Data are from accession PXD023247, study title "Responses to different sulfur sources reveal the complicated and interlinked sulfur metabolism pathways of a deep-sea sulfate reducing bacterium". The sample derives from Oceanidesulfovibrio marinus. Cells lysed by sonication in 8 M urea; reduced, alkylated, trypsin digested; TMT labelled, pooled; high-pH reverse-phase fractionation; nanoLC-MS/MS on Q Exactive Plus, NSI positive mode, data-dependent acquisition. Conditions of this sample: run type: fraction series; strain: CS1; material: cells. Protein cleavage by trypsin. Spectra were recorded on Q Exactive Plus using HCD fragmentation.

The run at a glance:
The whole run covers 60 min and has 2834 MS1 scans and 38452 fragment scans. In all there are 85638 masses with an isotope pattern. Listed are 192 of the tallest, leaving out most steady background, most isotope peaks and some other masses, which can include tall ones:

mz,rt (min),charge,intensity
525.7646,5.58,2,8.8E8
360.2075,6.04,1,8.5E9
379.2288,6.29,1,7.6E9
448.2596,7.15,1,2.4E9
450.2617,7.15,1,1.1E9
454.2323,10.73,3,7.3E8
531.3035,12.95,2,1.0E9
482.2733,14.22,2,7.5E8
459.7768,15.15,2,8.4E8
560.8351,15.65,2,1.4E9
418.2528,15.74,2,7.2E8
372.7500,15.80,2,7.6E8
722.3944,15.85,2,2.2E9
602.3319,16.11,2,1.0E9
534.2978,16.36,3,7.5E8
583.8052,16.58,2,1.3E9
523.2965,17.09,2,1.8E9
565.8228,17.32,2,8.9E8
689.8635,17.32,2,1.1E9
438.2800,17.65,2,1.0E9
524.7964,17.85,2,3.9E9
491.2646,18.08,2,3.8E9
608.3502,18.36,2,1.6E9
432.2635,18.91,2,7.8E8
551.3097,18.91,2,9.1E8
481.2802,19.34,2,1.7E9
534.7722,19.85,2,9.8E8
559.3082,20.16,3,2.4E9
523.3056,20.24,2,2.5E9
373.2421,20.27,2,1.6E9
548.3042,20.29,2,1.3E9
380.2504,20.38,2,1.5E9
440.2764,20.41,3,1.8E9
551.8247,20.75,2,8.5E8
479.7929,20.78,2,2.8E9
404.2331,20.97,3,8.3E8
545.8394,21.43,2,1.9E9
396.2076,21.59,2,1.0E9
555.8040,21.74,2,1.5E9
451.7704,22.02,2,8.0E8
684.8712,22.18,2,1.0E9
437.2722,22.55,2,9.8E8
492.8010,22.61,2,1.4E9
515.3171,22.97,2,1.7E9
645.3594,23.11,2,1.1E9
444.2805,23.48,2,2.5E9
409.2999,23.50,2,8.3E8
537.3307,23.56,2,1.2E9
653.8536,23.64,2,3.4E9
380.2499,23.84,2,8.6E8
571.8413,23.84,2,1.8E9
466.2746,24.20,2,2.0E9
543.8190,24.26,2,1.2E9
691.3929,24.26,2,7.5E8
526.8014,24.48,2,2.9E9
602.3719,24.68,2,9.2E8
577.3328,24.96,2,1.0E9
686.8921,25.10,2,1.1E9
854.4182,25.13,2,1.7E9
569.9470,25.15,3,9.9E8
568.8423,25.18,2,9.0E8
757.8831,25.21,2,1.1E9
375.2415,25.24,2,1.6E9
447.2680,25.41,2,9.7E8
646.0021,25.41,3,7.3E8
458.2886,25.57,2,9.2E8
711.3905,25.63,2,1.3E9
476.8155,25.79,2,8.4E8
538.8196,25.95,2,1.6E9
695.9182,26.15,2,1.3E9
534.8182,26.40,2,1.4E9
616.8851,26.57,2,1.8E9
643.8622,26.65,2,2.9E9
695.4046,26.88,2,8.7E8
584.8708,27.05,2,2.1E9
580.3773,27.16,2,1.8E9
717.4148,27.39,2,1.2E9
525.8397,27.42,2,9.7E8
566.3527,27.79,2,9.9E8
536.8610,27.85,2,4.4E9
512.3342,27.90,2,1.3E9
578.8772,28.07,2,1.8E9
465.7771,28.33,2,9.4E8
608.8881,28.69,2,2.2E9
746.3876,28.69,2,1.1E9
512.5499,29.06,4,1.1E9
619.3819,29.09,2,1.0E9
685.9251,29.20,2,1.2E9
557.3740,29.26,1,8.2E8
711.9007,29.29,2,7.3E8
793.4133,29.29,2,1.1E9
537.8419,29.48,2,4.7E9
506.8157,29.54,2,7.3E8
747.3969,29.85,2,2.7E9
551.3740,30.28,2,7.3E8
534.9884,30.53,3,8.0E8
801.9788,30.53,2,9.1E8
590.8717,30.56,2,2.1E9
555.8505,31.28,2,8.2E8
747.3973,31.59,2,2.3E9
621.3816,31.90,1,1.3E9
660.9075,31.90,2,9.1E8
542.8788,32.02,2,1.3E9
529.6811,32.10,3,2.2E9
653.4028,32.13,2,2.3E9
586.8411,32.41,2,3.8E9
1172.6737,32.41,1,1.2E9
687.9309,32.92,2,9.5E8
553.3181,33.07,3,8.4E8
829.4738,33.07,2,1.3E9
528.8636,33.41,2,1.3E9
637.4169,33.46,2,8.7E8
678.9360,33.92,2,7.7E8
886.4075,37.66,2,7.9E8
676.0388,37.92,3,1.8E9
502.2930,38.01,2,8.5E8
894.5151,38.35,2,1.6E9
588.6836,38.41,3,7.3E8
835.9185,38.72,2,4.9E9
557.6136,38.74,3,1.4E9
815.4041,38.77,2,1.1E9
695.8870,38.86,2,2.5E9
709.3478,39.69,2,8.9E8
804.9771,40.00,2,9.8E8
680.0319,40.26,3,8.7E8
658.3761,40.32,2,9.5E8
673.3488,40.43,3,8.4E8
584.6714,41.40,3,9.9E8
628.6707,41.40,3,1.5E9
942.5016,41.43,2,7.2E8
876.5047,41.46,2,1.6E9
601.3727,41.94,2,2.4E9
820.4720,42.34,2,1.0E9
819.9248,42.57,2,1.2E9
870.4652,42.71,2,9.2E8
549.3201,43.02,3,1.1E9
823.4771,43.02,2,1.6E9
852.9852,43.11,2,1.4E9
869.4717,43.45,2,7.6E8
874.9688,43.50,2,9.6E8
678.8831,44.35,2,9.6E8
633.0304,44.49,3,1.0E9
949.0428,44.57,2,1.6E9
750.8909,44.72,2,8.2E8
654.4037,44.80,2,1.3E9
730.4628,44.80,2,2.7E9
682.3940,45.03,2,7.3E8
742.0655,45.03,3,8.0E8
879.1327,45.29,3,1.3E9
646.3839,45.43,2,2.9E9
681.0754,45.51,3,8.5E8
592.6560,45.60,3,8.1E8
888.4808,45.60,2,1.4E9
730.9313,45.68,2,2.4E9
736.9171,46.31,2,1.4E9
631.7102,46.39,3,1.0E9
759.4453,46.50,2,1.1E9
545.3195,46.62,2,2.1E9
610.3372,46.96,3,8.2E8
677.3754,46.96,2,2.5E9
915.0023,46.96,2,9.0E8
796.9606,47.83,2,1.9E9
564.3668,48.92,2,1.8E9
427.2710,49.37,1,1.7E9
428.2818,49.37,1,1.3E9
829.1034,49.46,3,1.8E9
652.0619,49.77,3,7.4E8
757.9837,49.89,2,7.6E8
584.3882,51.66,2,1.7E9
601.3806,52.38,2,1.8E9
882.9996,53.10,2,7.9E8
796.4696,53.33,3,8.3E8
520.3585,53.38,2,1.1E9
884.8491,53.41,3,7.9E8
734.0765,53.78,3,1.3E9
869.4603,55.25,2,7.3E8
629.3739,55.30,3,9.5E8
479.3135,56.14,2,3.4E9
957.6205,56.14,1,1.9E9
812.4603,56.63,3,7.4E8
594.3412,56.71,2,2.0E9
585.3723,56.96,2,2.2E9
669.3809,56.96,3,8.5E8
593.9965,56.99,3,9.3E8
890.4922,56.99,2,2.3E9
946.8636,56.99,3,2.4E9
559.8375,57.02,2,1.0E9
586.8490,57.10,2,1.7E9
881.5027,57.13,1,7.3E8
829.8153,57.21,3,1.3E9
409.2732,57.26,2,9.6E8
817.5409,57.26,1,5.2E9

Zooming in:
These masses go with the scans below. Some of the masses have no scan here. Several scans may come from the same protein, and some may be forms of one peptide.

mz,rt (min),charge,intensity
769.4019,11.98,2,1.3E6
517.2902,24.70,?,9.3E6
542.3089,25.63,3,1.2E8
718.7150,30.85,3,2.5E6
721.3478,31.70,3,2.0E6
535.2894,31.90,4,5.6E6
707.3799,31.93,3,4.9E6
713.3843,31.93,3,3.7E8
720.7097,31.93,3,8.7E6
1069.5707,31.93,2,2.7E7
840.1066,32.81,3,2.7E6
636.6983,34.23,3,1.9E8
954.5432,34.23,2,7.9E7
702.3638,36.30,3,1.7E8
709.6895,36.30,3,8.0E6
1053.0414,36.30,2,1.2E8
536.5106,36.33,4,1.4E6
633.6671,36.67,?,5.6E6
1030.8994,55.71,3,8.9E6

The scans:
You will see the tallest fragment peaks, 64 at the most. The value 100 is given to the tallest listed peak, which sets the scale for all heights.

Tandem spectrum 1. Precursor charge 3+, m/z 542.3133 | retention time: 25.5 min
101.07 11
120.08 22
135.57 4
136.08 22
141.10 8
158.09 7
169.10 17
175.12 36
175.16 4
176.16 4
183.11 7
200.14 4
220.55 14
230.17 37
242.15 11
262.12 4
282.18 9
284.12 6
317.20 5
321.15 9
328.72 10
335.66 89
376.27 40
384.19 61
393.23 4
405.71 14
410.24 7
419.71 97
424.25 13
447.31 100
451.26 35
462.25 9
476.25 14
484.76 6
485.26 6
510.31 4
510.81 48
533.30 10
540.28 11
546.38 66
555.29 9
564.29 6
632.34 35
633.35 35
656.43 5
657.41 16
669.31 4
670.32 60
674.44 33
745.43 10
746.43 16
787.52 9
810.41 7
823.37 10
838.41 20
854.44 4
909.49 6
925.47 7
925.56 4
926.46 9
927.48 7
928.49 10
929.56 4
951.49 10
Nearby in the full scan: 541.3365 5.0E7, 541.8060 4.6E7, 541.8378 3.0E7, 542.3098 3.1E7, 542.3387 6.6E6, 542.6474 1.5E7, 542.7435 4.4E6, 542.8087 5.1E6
Putative peptide: [TMT6plex]-GHMDPALQVAK[TMT6plex]
ID confidence: 99%
Interpreted peaks: 376.27 [y1], 447.31 [y2], 546.38 [y3], 674.44 [y4], 787.52 [y5], 424.25 [b2], 555.29 [b3], 670.32 [b4], 335.66 [b4++], 384.19 [b5++], 838.41 [b6], 419.71 [b6++], 951.49 [b7], 476.25 [b7++], 540.28 [b8++], 656.43 [y4-H2O], 657.41 [y4-NH3], 810.41 [a6], 141.10 [internal PA-CO], 169.10 [internal PA], 242.15 [internal LQ], 282.18 [internal PAL], 284.12 [internal DPA], 410.24 [internal PALQ], 101.07 [Imm-Q], 230.17 [intact tag]

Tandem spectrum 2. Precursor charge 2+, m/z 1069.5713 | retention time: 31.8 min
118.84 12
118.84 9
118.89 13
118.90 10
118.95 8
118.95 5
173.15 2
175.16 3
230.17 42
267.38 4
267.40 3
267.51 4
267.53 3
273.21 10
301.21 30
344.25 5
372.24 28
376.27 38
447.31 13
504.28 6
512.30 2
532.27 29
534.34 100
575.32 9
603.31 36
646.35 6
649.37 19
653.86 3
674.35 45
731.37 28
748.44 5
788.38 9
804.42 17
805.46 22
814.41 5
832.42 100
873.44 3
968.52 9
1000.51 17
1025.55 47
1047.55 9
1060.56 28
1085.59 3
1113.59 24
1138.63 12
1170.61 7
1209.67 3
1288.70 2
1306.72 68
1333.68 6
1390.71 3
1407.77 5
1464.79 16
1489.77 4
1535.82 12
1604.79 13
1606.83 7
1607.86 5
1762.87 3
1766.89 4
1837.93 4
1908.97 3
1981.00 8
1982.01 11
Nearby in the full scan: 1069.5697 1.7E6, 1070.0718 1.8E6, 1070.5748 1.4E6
Putative peptide: [TMT6plex]-AAC[Carbamidomethyl]AAGTPAIGYGVDSAK[TMT6plex]
ID confidence: 99%
Interpreted peaks: 376.27 [y1], 447.31 [y2], 534.34 [y3], 649.37 [y4], 748.44 [y5], 805.46 [y6], 968.52 [y7], 1025.55 [y8], 1138.63 [y9], 1209.67 [y10], 1306.72 [y11], 653.86 [y11++], 1407.77 [y12], 1464.79 [y13], 1535.82 [y14], 1766.89 [y16], 1837.93 [y17], 301.21 [b1], 372.24 [b2], 532.27 [b3], 603.31 [b4], 674.35 [b5], 731.37 [b6], 832.42 [b7], 1000.51 [b9], 1113.59 [b10], 1170.61 [b11], 1333.68 [b12], 1390.71 [b13], 1489.77 [b14], 1604.79 [b15], 1762.87 [b17], 1288.70 [y11-H2O], 814.41 [b7-H2O], 273.21 [a1], 344.25 [a2], 504.28 [a3], 575.32 [a4], 646.35 [a5], 804.42 [a7], 1085.59 [a10], 1060.56 [precursor-H2O++], 230.17 [intact tag]

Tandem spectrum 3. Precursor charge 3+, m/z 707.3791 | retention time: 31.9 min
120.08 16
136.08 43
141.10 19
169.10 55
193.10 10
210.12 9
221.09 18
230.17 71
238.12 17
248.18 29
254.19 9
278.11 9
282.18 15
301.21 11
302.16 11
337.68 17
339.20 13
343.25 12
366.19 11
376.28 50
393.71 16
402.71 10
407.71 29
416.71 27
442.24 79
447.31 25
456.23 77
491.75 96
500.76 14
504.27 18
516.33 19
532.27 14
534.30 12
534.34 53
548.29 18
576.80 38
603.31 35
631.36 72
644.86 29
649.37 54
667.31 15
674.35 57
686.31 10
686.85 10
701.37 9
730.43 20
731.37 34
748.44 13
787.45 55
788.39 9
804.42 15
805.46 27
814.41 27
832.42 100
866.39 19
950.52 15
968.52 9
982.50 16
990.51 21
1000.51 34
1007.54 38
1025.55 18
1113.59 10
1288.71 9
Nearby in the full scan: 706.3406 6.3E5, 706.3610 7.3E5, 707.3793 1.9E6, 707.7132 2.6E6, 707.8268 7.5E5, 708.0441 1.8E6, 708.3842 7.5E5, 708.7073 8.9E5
Putative peptide: unknown

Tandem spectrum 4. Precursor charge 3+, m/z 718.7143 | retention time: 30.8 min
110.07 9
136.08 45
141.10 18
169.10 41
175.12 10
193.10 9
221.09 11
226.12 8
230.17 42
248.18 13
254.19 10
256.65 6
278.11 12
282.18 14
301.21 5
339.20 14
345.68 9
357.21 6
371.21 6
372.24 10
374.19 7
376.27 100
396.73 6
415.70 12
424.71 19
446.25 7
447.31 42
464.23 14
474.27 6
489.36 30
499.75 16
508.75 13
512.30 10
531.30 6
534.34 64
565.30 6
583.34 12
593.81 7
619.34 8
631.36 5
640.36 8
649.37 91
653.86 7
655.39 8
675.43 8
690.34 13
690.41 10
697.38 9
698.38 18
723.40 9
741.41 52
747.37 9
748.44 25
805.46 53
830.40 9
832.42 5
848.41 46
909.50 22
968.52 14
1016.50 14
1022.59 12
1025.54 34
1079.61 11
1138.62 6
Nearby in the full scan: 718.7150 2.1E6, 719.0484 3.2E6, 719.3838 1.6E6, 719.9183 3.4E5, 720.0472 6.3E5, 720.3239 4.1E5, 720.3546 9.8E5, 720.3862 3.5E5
Putative peptide: unknown

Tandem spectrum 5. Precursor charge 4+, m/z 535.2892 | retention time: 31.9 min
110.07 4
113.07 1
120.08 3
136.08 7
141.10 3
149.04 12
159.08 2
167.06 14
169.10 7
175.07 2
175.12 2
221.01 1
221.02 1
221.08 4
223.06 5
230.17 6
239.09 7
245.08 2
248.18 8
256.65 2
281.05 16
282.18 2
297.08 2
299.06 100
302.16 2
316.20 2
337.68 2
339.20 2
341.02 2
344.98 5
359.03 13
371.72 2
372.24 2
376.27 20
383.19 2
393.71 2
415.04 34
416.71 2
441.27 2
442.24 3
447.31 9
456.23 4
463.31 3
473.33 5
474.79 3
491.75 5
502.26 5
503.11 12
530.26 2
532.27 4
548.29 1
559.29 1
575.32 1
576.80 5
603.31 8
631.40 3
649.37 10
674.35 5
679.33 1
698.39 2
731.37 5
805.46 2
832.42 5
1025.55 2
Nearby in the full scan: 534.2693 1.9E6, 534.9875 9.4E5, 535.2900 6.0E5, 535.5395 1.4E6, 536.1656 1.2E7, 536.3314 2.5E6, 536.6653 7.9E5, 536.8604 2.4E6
The same neutral mass as scan 2, in a different charge state and at about the same time. The peaks in common include scan 2's b5, b6, b7, y1, y2, y4, y6 and y8.
Putative peptide: [TMT6plex]-AAC[Carbamidomethyl]AAGTPAIGYGVDSAK[TMT6plex]
ID confidence: 99%
Interpreted peaks: 376.27 [y1], 447.31 [y2], 649.37 [y4], 805.46 [y6], 1025.55 [y8], 372.24 [b2], 532.27 [b3], 603.31 [b4], 674.35 [b5], 731.37 [b6], 832.42 [b7], 575.32 [a4], 136.08 [Imm-Y], 230.17 [intact tag]

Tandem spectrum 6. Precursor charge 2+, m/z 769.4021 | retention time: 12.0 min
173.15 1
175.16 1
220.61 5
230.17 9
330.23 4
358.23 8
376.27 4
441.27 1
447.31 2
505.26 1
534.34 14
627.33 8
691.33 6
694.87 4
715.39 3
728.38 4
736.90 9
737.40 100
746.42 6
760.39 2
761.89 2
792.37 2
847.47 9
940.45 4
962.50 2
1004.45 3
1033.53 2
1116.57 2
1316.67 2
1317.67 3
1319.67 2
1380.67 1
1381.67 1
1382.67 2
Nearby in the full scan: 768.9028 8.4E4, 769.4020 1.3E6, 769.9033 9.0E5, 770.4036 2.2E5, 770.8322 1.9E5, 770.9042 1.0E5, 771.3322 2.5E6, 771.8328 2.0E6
Putative peptide: [TMT6plex]-QM[Oxidation]ADTPDSAK[TMT6plex]
ID confidence: 99%
Interpreted peaks: 376.27 [y1], 447.31 [y2], 534.34 [y3], 746.42 [y5], 847.47 [y6], 962.50 [y7], 1033.53 [y8], 358.23 [b1], 505.26 [b2], 691.33 [b4], 792.37 [b5], 1004.45 [b7], 1116.57 [y9-CH4SO], 441.27 [b2-CH4SO], 627.33 [b4-CH4SO], 940.45 [b7-CH4SO], 330.23 [a1], 737.40 [precursor-CH4SO++], 760.39 [precursor-H2O++], 230.17 [intact tag]

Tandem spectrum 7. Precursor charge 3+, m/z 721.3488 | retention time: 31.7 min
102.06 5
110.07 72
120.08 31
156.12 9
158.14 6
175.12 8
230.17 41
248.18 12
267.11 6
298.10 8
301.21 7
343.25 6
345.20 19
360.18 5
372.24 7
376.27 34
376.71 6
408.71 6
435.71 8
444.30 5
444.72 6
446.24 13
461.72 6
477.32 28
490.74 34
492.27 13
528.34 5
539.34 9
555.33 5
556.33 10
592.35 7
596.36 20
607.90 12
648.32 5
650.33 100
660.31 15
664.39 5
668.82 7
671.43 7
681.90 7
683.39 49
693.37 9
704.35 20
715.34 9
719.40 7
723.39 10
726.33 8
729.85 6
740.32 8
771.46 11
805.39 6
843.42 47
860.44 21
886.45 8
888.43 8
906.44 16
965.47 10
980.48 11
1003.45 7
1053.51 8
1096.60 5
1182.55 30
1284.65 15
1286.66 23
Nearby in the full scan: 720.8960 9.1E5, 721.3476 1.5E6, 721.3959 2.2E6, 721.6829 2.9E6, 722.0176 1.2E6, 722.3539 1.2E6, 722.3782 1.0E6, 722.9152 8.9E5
Putative peptide: [TMT6plex]-DFPDTTFEHC[Carbamidomethyl]SGYK[TMT6plex]
ID confidence: 99%
Interpreted peaks: 376.27 [y1], 539.34 [y2], 596.36 [y3], 683.39 [y4], 843.42 [y5], 980.48 [y6], 490.74 [y6++], 729.85 [y10++], 345.20 [b1], 492.27 [b2], 704.35 [b4], 805.39 [b5], 906.44 [b6], 1053.51 [b7], 1182.55 [b8], 660.31 [b9++], 740.32 [b10++], 888.43 [b6-H2O], 715.34 [precursor-H2O+++], 267.11 [internal EH], 298.10 [internal HC[Carbamidomethyl]], 102.06 [Imm-E], 110.07 [Imm-H], 120.08 [Imm-F], 230.17 [intact tag]

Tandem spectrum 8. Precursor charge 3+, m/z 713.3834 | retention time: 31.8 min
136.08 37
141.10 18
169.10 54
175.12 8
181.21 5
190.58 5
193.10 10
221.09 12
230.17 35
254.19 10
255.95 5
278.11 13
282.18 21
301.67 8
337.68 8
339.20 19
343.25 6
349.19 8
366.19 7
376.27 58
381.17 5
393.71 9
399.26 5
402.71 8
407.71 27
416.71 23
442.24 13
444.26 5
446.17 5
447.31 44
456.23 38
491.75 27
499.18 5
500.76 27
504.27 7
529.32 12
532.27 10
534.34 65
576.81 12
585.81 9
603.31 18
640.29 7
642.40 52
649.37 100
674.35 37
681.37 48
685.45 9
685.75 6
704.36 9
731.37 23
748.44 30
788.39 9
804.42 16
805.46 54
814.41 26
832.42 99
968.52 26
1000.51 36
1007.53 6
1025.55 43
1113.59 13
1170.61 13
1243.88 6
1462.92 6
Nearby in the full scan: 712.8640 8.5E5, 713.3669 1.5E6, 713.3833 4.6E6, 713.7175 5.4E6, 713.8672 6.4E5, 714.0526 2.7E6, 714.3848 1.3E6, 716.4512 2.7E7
Same neutral mass as scan 2, in a different charge state and at about the same time. Recurring here: scan 2's y1, y2, y3, y4, y5, y6, y7 and y8.
Putative peptide: [TMT6plex]-AAC[Carbamidomethyl]AAGTPAIGYGVDSAK[TMT6plex]
ID confidence: 99%
Interpreted peaks: 376.27 [y1], 447.31 [y2], 534.34 [y3], 649.37 [y4], 748.44 [y5], 805.46 [y6], 968.52 [y7], 1025.55 [y8], 532.27 [b3], 603.31 [b4], 674.35 [b5], 731.37 [b6], 832.42 [b7], 1000.51 [b9], 1113.59 [b10], 1170.61 [b11], 1007.53 [y8-H2O], 814.41 [b7-H2O], 804.42 [a7], 141.10 [internal PA-CO], 169.10 [internal PA], 193.10 [internal GY-CO], 221.09 [internal GY], 278.11 [internal GYG], 282.18 [internal PAI], 339.20 [internal PAIG], 136.08 [Imm-Y], 230.17 [intact tag]

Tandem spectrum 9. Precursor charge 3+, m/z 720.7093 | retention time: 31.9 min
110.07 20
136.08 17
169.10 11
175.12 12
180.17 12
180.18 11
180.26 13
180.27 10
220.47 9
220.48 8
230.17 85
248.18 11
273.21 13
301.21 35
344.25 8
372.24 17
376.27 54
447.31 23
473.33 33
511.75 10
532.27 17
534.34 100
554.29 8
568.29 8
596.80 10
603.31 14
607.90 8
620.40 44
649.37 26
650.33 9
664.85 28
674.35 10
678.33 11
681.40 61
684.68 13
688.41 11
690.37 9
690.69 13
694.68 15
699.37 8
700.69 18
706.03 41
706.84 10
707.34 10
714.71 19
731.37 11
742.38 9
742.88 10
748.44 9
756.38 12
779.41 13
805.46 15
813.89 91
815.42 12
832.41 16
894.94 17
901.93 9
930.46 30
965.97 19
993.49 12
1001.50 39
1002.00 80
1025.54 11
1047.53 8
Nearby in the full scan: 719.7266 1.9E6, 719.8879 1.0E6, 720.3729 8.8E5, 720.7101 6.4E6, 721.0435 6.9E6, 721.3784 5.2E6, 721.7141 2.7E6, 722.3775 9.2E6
Putative peptide: no confident match

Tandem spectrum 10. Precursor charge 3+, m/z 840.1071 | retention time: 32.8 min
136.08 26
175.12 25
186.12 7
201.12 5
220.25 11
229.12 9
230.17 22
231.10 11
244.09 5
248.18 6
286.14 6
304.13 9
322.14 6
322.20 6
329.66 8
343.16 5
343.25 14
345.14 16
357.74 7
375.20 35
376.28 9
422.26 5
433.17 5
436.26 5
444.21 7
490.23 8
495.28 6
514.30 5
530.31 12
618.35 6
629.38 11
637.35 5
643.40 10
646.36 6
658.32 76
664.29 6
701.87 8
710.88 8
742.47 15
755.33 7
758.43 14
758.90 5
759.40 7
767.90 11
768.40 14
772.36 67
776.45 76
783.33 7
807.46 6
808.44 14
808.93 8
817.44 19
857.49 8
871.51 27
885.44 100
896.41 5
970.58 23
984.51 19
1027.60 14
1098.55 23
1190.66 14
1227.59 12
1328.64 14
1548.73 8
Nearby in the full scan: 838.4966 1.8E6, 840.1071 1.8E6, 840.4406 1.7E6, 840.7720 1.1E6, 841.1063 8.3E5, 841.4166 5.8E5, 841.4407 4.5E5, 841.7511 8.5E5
Putative peptide: LGDK[TMT6plex]VEVGYTENVINPADAER
ID confidence: 99%
Interpreted peaks: 175.12 [y1], 375.20 [y3], 490.23 [y4], 658.32 [y6], 329.66 [y6++], 772.36 [y7], 885.44 [y8], 984.51 [y9], 1098.55 [y10], 1227.59 [y11], 1328.64 [y12], 1548.73 [y14], 286.14 [b3], 643.40 [b4], 322.20 [b4++], 742.47 [b5], 871.51 [b6], 436.26 [b6++], 970.58 [b7], 1027.60 [b8], 514.30 [b8++], 1190.66 [b9], 646.36 [b10++], 710.88 [b11++], 767.90 [b12++], 817.44 [b13++], 755.33 [y7-NH3], 637.35 [b10-H2O++], 701.87 [b11-H2O++], 758.90 [b12-H2O++], 201.12 [internal VE-CO], 229.12 [internal VE], 231.10 [internal TE], 244.09 [internal EN], 304.13 [internal GYT-H2O], 322.14 [internal GYT], 343.16 [internal ENV], 345.14 [internal TEN], 444.21 [internal TENV], 530.31 [internal GDK[TMT6plex]], 629.38 [internal GDK[TMT6plex]V], 136.08 [Imm-Y], 230.17 [intact tag], 759.40 [b12-H2O++ isotope], 768.40 [b12++ isotope]

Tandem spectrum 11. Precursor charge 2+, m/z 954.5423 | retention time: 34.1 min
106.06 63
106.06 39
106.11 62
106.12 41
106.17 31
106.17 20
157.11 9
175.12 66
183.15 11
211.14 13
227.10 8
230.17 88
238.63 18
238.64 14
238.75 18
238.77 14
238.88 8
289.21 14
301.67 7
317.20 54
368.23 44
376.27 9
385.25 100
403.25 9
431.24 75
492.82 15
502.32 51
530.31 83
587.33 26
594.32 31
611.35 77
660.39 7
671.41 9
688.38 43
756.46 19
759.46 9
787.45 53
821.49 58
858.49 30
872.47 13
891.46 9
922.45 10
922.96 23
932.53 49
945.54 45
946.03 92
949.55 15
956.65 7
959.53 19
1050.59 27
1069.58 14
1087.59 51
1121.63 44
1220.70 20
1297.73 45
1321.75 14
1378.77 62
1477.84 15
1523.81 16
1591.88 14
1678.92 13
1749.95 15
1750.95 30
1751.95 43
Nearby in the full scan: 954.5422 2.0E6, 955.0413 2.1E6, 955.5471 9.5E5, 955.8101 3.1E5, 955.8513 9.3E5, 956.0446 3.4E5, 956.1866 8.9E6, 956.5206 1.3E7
Putative peptide: [TMT6plex]-SNVGTVATQPIPEPIR
ID confidence: 99%
Interpreted peaks: 175.12 [y1], 385.25 [y3], 611.35 [y5], 821.49 [y7], 949.55 [y8], 1050.59 [y9], 1121.63 [y10], 1220.70 [y11], 1321.75 [y12], 1378.77 [y13], 1477.84 [y14], 1591.88 [y15], 317.20 [b1], 431.24 [b2], 530.31 [b3], 587.33 [b4], 688.38 [b5], 787.45 [b6], 858.49 [b7], 959.53 [b8], 1087.59 [b9], 1297.73 [b11], 1523.81 [b13], 157.11 [y1-H2O], 368.23 [y3-NH3], 594.32 [y5-NH3], 1069.58 [b9-H2O], 289.21 [a1], 403.25 [a2], 502.32 [a3], 660.39 [a5], 759.46 [a6], 945.54 [precursor-H2O++], 946.03 [precursor-NH3++], 183.15 [internal PI-CO], 211.14 [internal PI], 227.10 [internal PE], 230.17 [intact tag]

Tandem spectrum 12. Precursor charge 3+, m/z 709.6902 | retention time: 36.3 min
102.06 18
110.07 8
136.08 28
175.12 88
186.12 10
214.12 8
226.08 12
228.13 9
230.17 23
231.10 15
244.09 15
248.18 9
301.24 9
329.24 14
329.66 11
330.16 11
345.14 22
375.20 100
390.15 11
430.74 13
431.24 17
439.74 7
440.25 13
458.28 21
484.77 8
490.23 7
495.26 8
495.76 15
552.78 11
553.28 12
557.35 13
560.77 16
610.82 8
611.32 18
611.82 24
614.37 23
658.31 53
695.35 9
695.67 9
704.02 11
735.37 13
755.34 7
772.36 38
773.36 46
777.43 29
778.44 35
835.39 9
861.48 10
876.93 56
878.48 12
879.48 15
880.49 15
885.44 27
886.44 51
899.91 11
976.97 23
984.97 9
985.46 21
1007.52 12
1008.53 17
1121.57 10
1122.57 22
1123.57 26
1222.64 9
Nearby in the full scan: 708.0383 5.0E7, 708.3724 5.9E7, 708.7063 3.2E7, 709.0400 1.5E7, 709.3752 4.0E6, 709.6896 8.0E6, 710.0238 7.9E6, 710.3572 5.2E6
Putative peptide: unknown

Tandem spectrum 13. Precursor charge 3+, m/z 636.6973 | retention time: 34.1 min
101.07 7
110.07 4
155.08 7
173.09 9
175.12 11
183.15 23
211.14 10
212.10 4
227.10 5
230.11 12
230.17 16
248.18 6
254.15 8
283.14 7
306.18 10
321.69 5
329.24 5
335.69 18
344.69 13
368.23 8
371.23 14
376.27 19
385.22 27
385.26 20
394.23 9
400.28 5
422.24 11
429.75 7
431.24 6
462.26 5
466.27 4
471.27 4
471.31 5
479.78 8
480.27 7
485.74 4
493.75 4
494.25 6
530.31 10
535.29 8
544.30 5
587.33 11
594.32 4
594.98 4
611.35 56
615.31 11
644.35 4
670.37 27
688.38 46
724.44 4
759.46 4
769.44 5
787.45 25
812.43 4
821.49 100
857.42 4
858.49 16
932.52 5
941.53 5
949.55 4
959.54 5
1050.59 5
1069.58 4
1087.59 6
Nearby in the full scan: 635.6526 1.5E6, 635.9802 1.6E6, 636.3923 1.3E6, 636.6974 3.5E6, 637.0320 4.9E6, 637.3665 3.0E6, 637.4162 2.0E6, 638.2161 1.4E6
Same neutral mass as scan 11, at another charge and at about the same time. Recurring here: scan 11's b8, b9, y1, y3, y5, y7, y8 and y9.
Putative peptide: [TMT6plex]-SNVGTVATQPIPEPIR
ID confidence: 99%
Interpreted peaks: 175.12 [y1], 385.26 [y3], 611.35 [y5], 306.18 [y5++], 724.44 [y6], 821.49 [y7], 949.55 [y8], 1050.59 [y9], 431.24 [b2], 530.31 [b3], 587.33 [b4], 688.38 [b5], 787.45 [b6], 858.49 [b7], 959.54 [b8], 1087.59 [b9], 368.23 [y3-NH3], 594.32 [y5-NH3], 932.52 [y8-NH3], 466.27 [y8-H2O++], 670.37 [b5-H2O], 769.44 [b6-H2O], 941.53 [b8-H2O], 1069.58 [b9-H2O], 759.46 [a6], 155.08 [internal AT-H2O], 173.09 [internal AT], 183.15 [internal PI-CO], 211.14 [internal PI], 212.10 [internal TQ-H2O], 227.10 [internal PE], 230.11 [internal TQ], 101.07 [Imm-Q], 230.17 [intact tag]

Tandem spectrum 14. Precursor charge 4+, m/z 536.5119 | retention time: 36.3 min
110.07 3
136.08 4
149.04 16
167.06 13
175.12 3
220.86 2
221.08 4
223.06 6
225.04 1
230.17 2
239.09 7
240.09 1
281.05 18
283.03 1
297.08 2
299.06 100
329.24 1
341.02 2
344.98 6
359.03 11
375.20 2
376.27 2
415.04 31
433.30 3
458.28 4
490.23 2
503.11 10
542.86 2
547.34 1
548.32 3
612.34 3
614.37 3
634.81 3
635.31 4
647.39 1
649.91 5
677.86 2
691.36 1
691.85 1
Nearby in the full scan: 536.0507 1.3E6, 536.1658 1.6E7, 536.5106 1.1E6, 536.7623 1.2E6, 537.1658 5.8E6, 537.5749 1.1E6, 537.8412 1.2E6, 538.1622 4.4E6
Putative peptide: [TMT6plex]-VEVGYTENVINPADAER, carrying a calcium ion in place of two protons (+37.947 Da) at an undetermined site
ID confidence: 40%
Interpreted peaks: 175.12 [y1], 375.20 [y3], 490.23 [y4], 329.24 [b1], 458.28 [b2], 614.37 [b4], 136.08 [Imm-Y], 230.17 [intact tag]

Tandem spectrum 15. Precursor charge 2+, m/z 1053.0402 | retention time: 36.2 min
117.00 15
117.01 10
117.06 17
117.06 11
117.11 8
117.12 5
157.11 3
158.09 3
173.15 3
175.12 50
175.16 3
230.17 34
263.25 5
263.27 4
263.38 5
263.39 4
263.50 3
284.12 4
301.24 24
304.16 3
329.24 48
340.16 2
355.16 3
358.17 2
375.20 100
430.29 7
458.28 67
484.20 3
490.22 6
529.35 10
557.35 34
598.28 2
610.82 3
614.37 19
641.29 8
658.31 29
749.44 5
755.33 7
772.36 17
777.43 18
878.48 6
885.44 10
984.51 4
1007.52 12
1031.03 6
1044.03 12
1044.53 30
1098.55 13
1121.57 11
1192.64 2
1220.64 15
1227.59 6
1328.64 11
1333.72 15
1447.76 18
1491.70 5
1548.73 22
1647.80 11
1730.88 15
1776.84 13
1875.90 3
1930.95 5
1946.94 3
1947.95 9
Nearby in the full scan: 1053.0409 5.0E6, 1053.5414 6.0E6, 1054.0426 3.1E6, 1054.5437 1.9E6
Relative to scan 10, this peptide measures about 413.23 Da lighter. Recurring here: scan 10's y6, y7, y8, y9, y10, y11, y12 and y14. Moved by the same mass: scan 10's b5 to 329.24 (b1 here), b6 to 458.28 (b2 here), b7 to 557.35 (b3 here), b8 to 614.37 (b4 here), b9 to 777.43 (b5 here).
Putative peptide: [TMT6plex]-VEVGYTENVINPADAER
ID confidence: 99%
Interpreted peaks: 175.12 [y1], 304.16 [y2], 375.20 [y3], 490.22 [y4], 658.31 [y6], 772.36 [y7], 885.44 [y8], 984.51 [y9], 1098.55 [y10], 1227.59 [y11], 1328.64 [y12], 1491.70 [y13], 1548.73 [y14], 1647.80 [y15], 1776.84 [y16], 329.24 [b1], 458.28 [b2], 557.35 [b3], 614.37 [b4], 777.43 [b5], 878.48 [b6], 1007.52 [b7], 1121.57 [b8], 1220.64 [b9], 1333.72 [b10], 1447.76 [b11], 1730.88 [b14], 1930.95 [b16], 157.11 [y1-H2O], 158.09 [y1-NH3], 358.17 [y3-NH3], 641.29 [y6-NH3], 755.33 [y7-NH3], 301.24 [a1], 430.29 [a2], 529.35 [a3], 749.44 [a5], 1192.64 [a9], 1044.03 [precursor-H2O++], 1044.53 [precursor-NH3++], 284.12 [internal PAD], 355.16 [internal PADA], 484.20 [internal PADAE], 230.17 [intact tag]

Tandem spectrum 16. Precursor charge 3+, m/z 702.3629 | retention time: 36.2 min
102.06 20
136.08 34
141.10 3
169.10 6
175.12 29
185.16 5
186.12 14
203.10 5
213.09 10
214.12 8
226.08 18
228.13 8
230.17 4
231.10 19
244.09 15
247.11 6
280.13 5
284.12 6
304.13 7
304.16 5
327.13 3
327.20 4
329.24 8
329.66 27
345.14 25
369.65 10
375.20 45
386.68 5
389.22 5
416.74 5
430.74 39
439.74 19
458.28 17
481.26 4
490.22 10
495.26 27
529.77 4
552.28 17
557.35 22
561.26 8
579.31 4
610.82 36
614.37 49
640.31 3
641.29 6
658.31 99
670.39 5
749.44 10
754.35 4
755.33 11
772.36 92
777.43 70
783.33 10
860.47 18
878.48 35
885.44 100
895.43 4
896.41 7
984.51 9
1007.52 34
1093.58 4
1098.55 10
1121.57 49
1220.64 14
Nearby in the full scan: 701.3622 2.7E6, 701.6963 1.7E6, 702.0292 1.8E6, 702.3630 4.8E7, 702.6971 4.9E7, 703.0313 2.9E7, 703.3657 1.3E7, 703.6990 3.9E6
Same neutral mass as scan 15, at another charge and at about the same time. Recurring here: scan 15's y2, y3, y4, y6, y7, y8, y9 and y10.
Putative peptide: [TMT6plex]-VEVGYTENVINPADAER
ID confidence: 99%
Interpreted peaks: 175.12 [y1], 304.16 [y2], 375.20 [y3], 490.22 [y4], 561.26 [y5], 658.31 [y6], 329.66 [y6++], 772.36 [y7], 386.68 [y7++], 885.44 [y8], 984.51 [y9], 1098.55 [y10], 329.24 [b1], 458.28 [b2], 557.35 [b3], 614.37 [b4], 777.43 [b5], 878.48 [b6], 1007.52 [b7], 1121.57 [b8], 1220.64 [b9], 640.31 [y6-H2O], 641.29 [y6-NH3], 754.35 [y7-H2O], 755.33 [y7-NH3], 860.47 [b6-H2O], 749.44 [a5], 1093.58 [a8], 141.10 [internal PA-CO], 169.10 [internal PA], 186.12 [internal NV-CO], 203.10 [internal TE-CO], 213.09 [internal TE-H2O], 214.12 [internal NV], 226.08 [internal EN-H2O], 228.13 [internal IN], 231.10 [internal TE], 244.09 [internal EN], 284.12 [internal PAD], 327.13 [internal TEN-H2O], 327.20 [internal NVI], 345.14 [internal TEN], 102.06 [Imm-E], 136.08 [Imm-Y], 230.17 [intact tag]

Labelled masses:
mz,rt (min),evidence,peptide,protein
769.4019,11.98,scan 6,[TMT6plex]-QM[Oxidation]ADTPDSAK[TMT6plex],BMP family ABC transporter substrate-binding protein (A0ABX6NJ83)
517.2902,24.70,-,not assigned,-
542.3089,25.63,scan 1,[TMT6plex]-GHMDPALQVAK[TMT6plex],BMP family ABC transporter substrate-binding protein (A0ABX6NJ83)
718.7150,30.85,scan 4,not assigned,-
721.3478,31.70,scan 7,[TMT6plex]-DFPDTTFEHC[Carbamidomethyl]SGYK[TMT6plex],BMP family ABC transporter substrate-binding protein (A0ABX6NJ83)
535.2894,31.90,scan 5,[TMT6plex]-AAC[Carbamidomethyl]AAGTPAIGYGVDSAK[TMT6plex],BMP family ABC transporter substrate-binding protein (A0ABX6NJ83)
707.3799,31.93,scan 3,not assigned,-
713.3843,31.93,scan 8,[TMT6plex]-AAC[Carbamidomethyl]AAGTPAIGYGVDSAK[TMT6plex],BMP family ABC transporter substrate-binding protein (A0ABX6NJ83)
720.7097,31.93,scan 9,not assigned,-
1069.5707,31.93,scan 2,[TMT6plex]-AAC[Carbamidomethyl]AAGTPAIGYGVDSAK[TMT6plex],BMP family ABC transporter substrate-binding protein (A0ABX6NJ83)
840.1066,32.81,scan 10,LGDK[TMT6plex]VEVGYTENVINPADAER,BMP family ABC transporter substrate-binding protein (A0ABX6NJ83)
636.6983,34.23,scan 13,[TMT6plex]-SNVGTVATQPIPEPIR,BMP family ABC transporter substrate-binding protein (A0ABX6NJ83)
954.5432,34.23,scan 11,[TMT6plex]-SNVGTVATQPIPEPIR,BMP family ABC transporter substrate-binding protein (A0ABX6NJ83)
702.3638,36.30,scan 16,[TMT6plex]-VEVGYTENVINPADAER,BMP family ABC transporter substrate-binding protein (A0ABX6NJ83)
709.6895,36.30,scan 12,not assigned,-
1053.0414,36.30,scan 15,[TMT6plex]-VEVGYTENVINPADAER,BMP family ABC transporter substrate-binding protein (A0ABX6NJ83)
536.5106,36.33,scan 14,[TMT6plex]-VEVGYTENVINPADAER with a calcium ion in place of two protons (+37.947 Da) (unlocalised) (only a guess),"BMP family ABC transporter substrate-binding protein (A0ABX6NJ83), if the peptide is right"
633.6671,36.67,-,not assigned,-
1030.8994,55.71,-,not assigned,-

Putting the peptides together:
- Scans 1, 2, 5, 6, 7, 8, 10, 11, 13, 15 and 16: 7 peptides of BMP family ABC transporter substrate-binding protein (E8L03_18100, A0ABX6NJ83). These scans cover residues 63-83, 102-126, 155-170 and 227-254 of its 370 residues. Scan 14 may belong here too.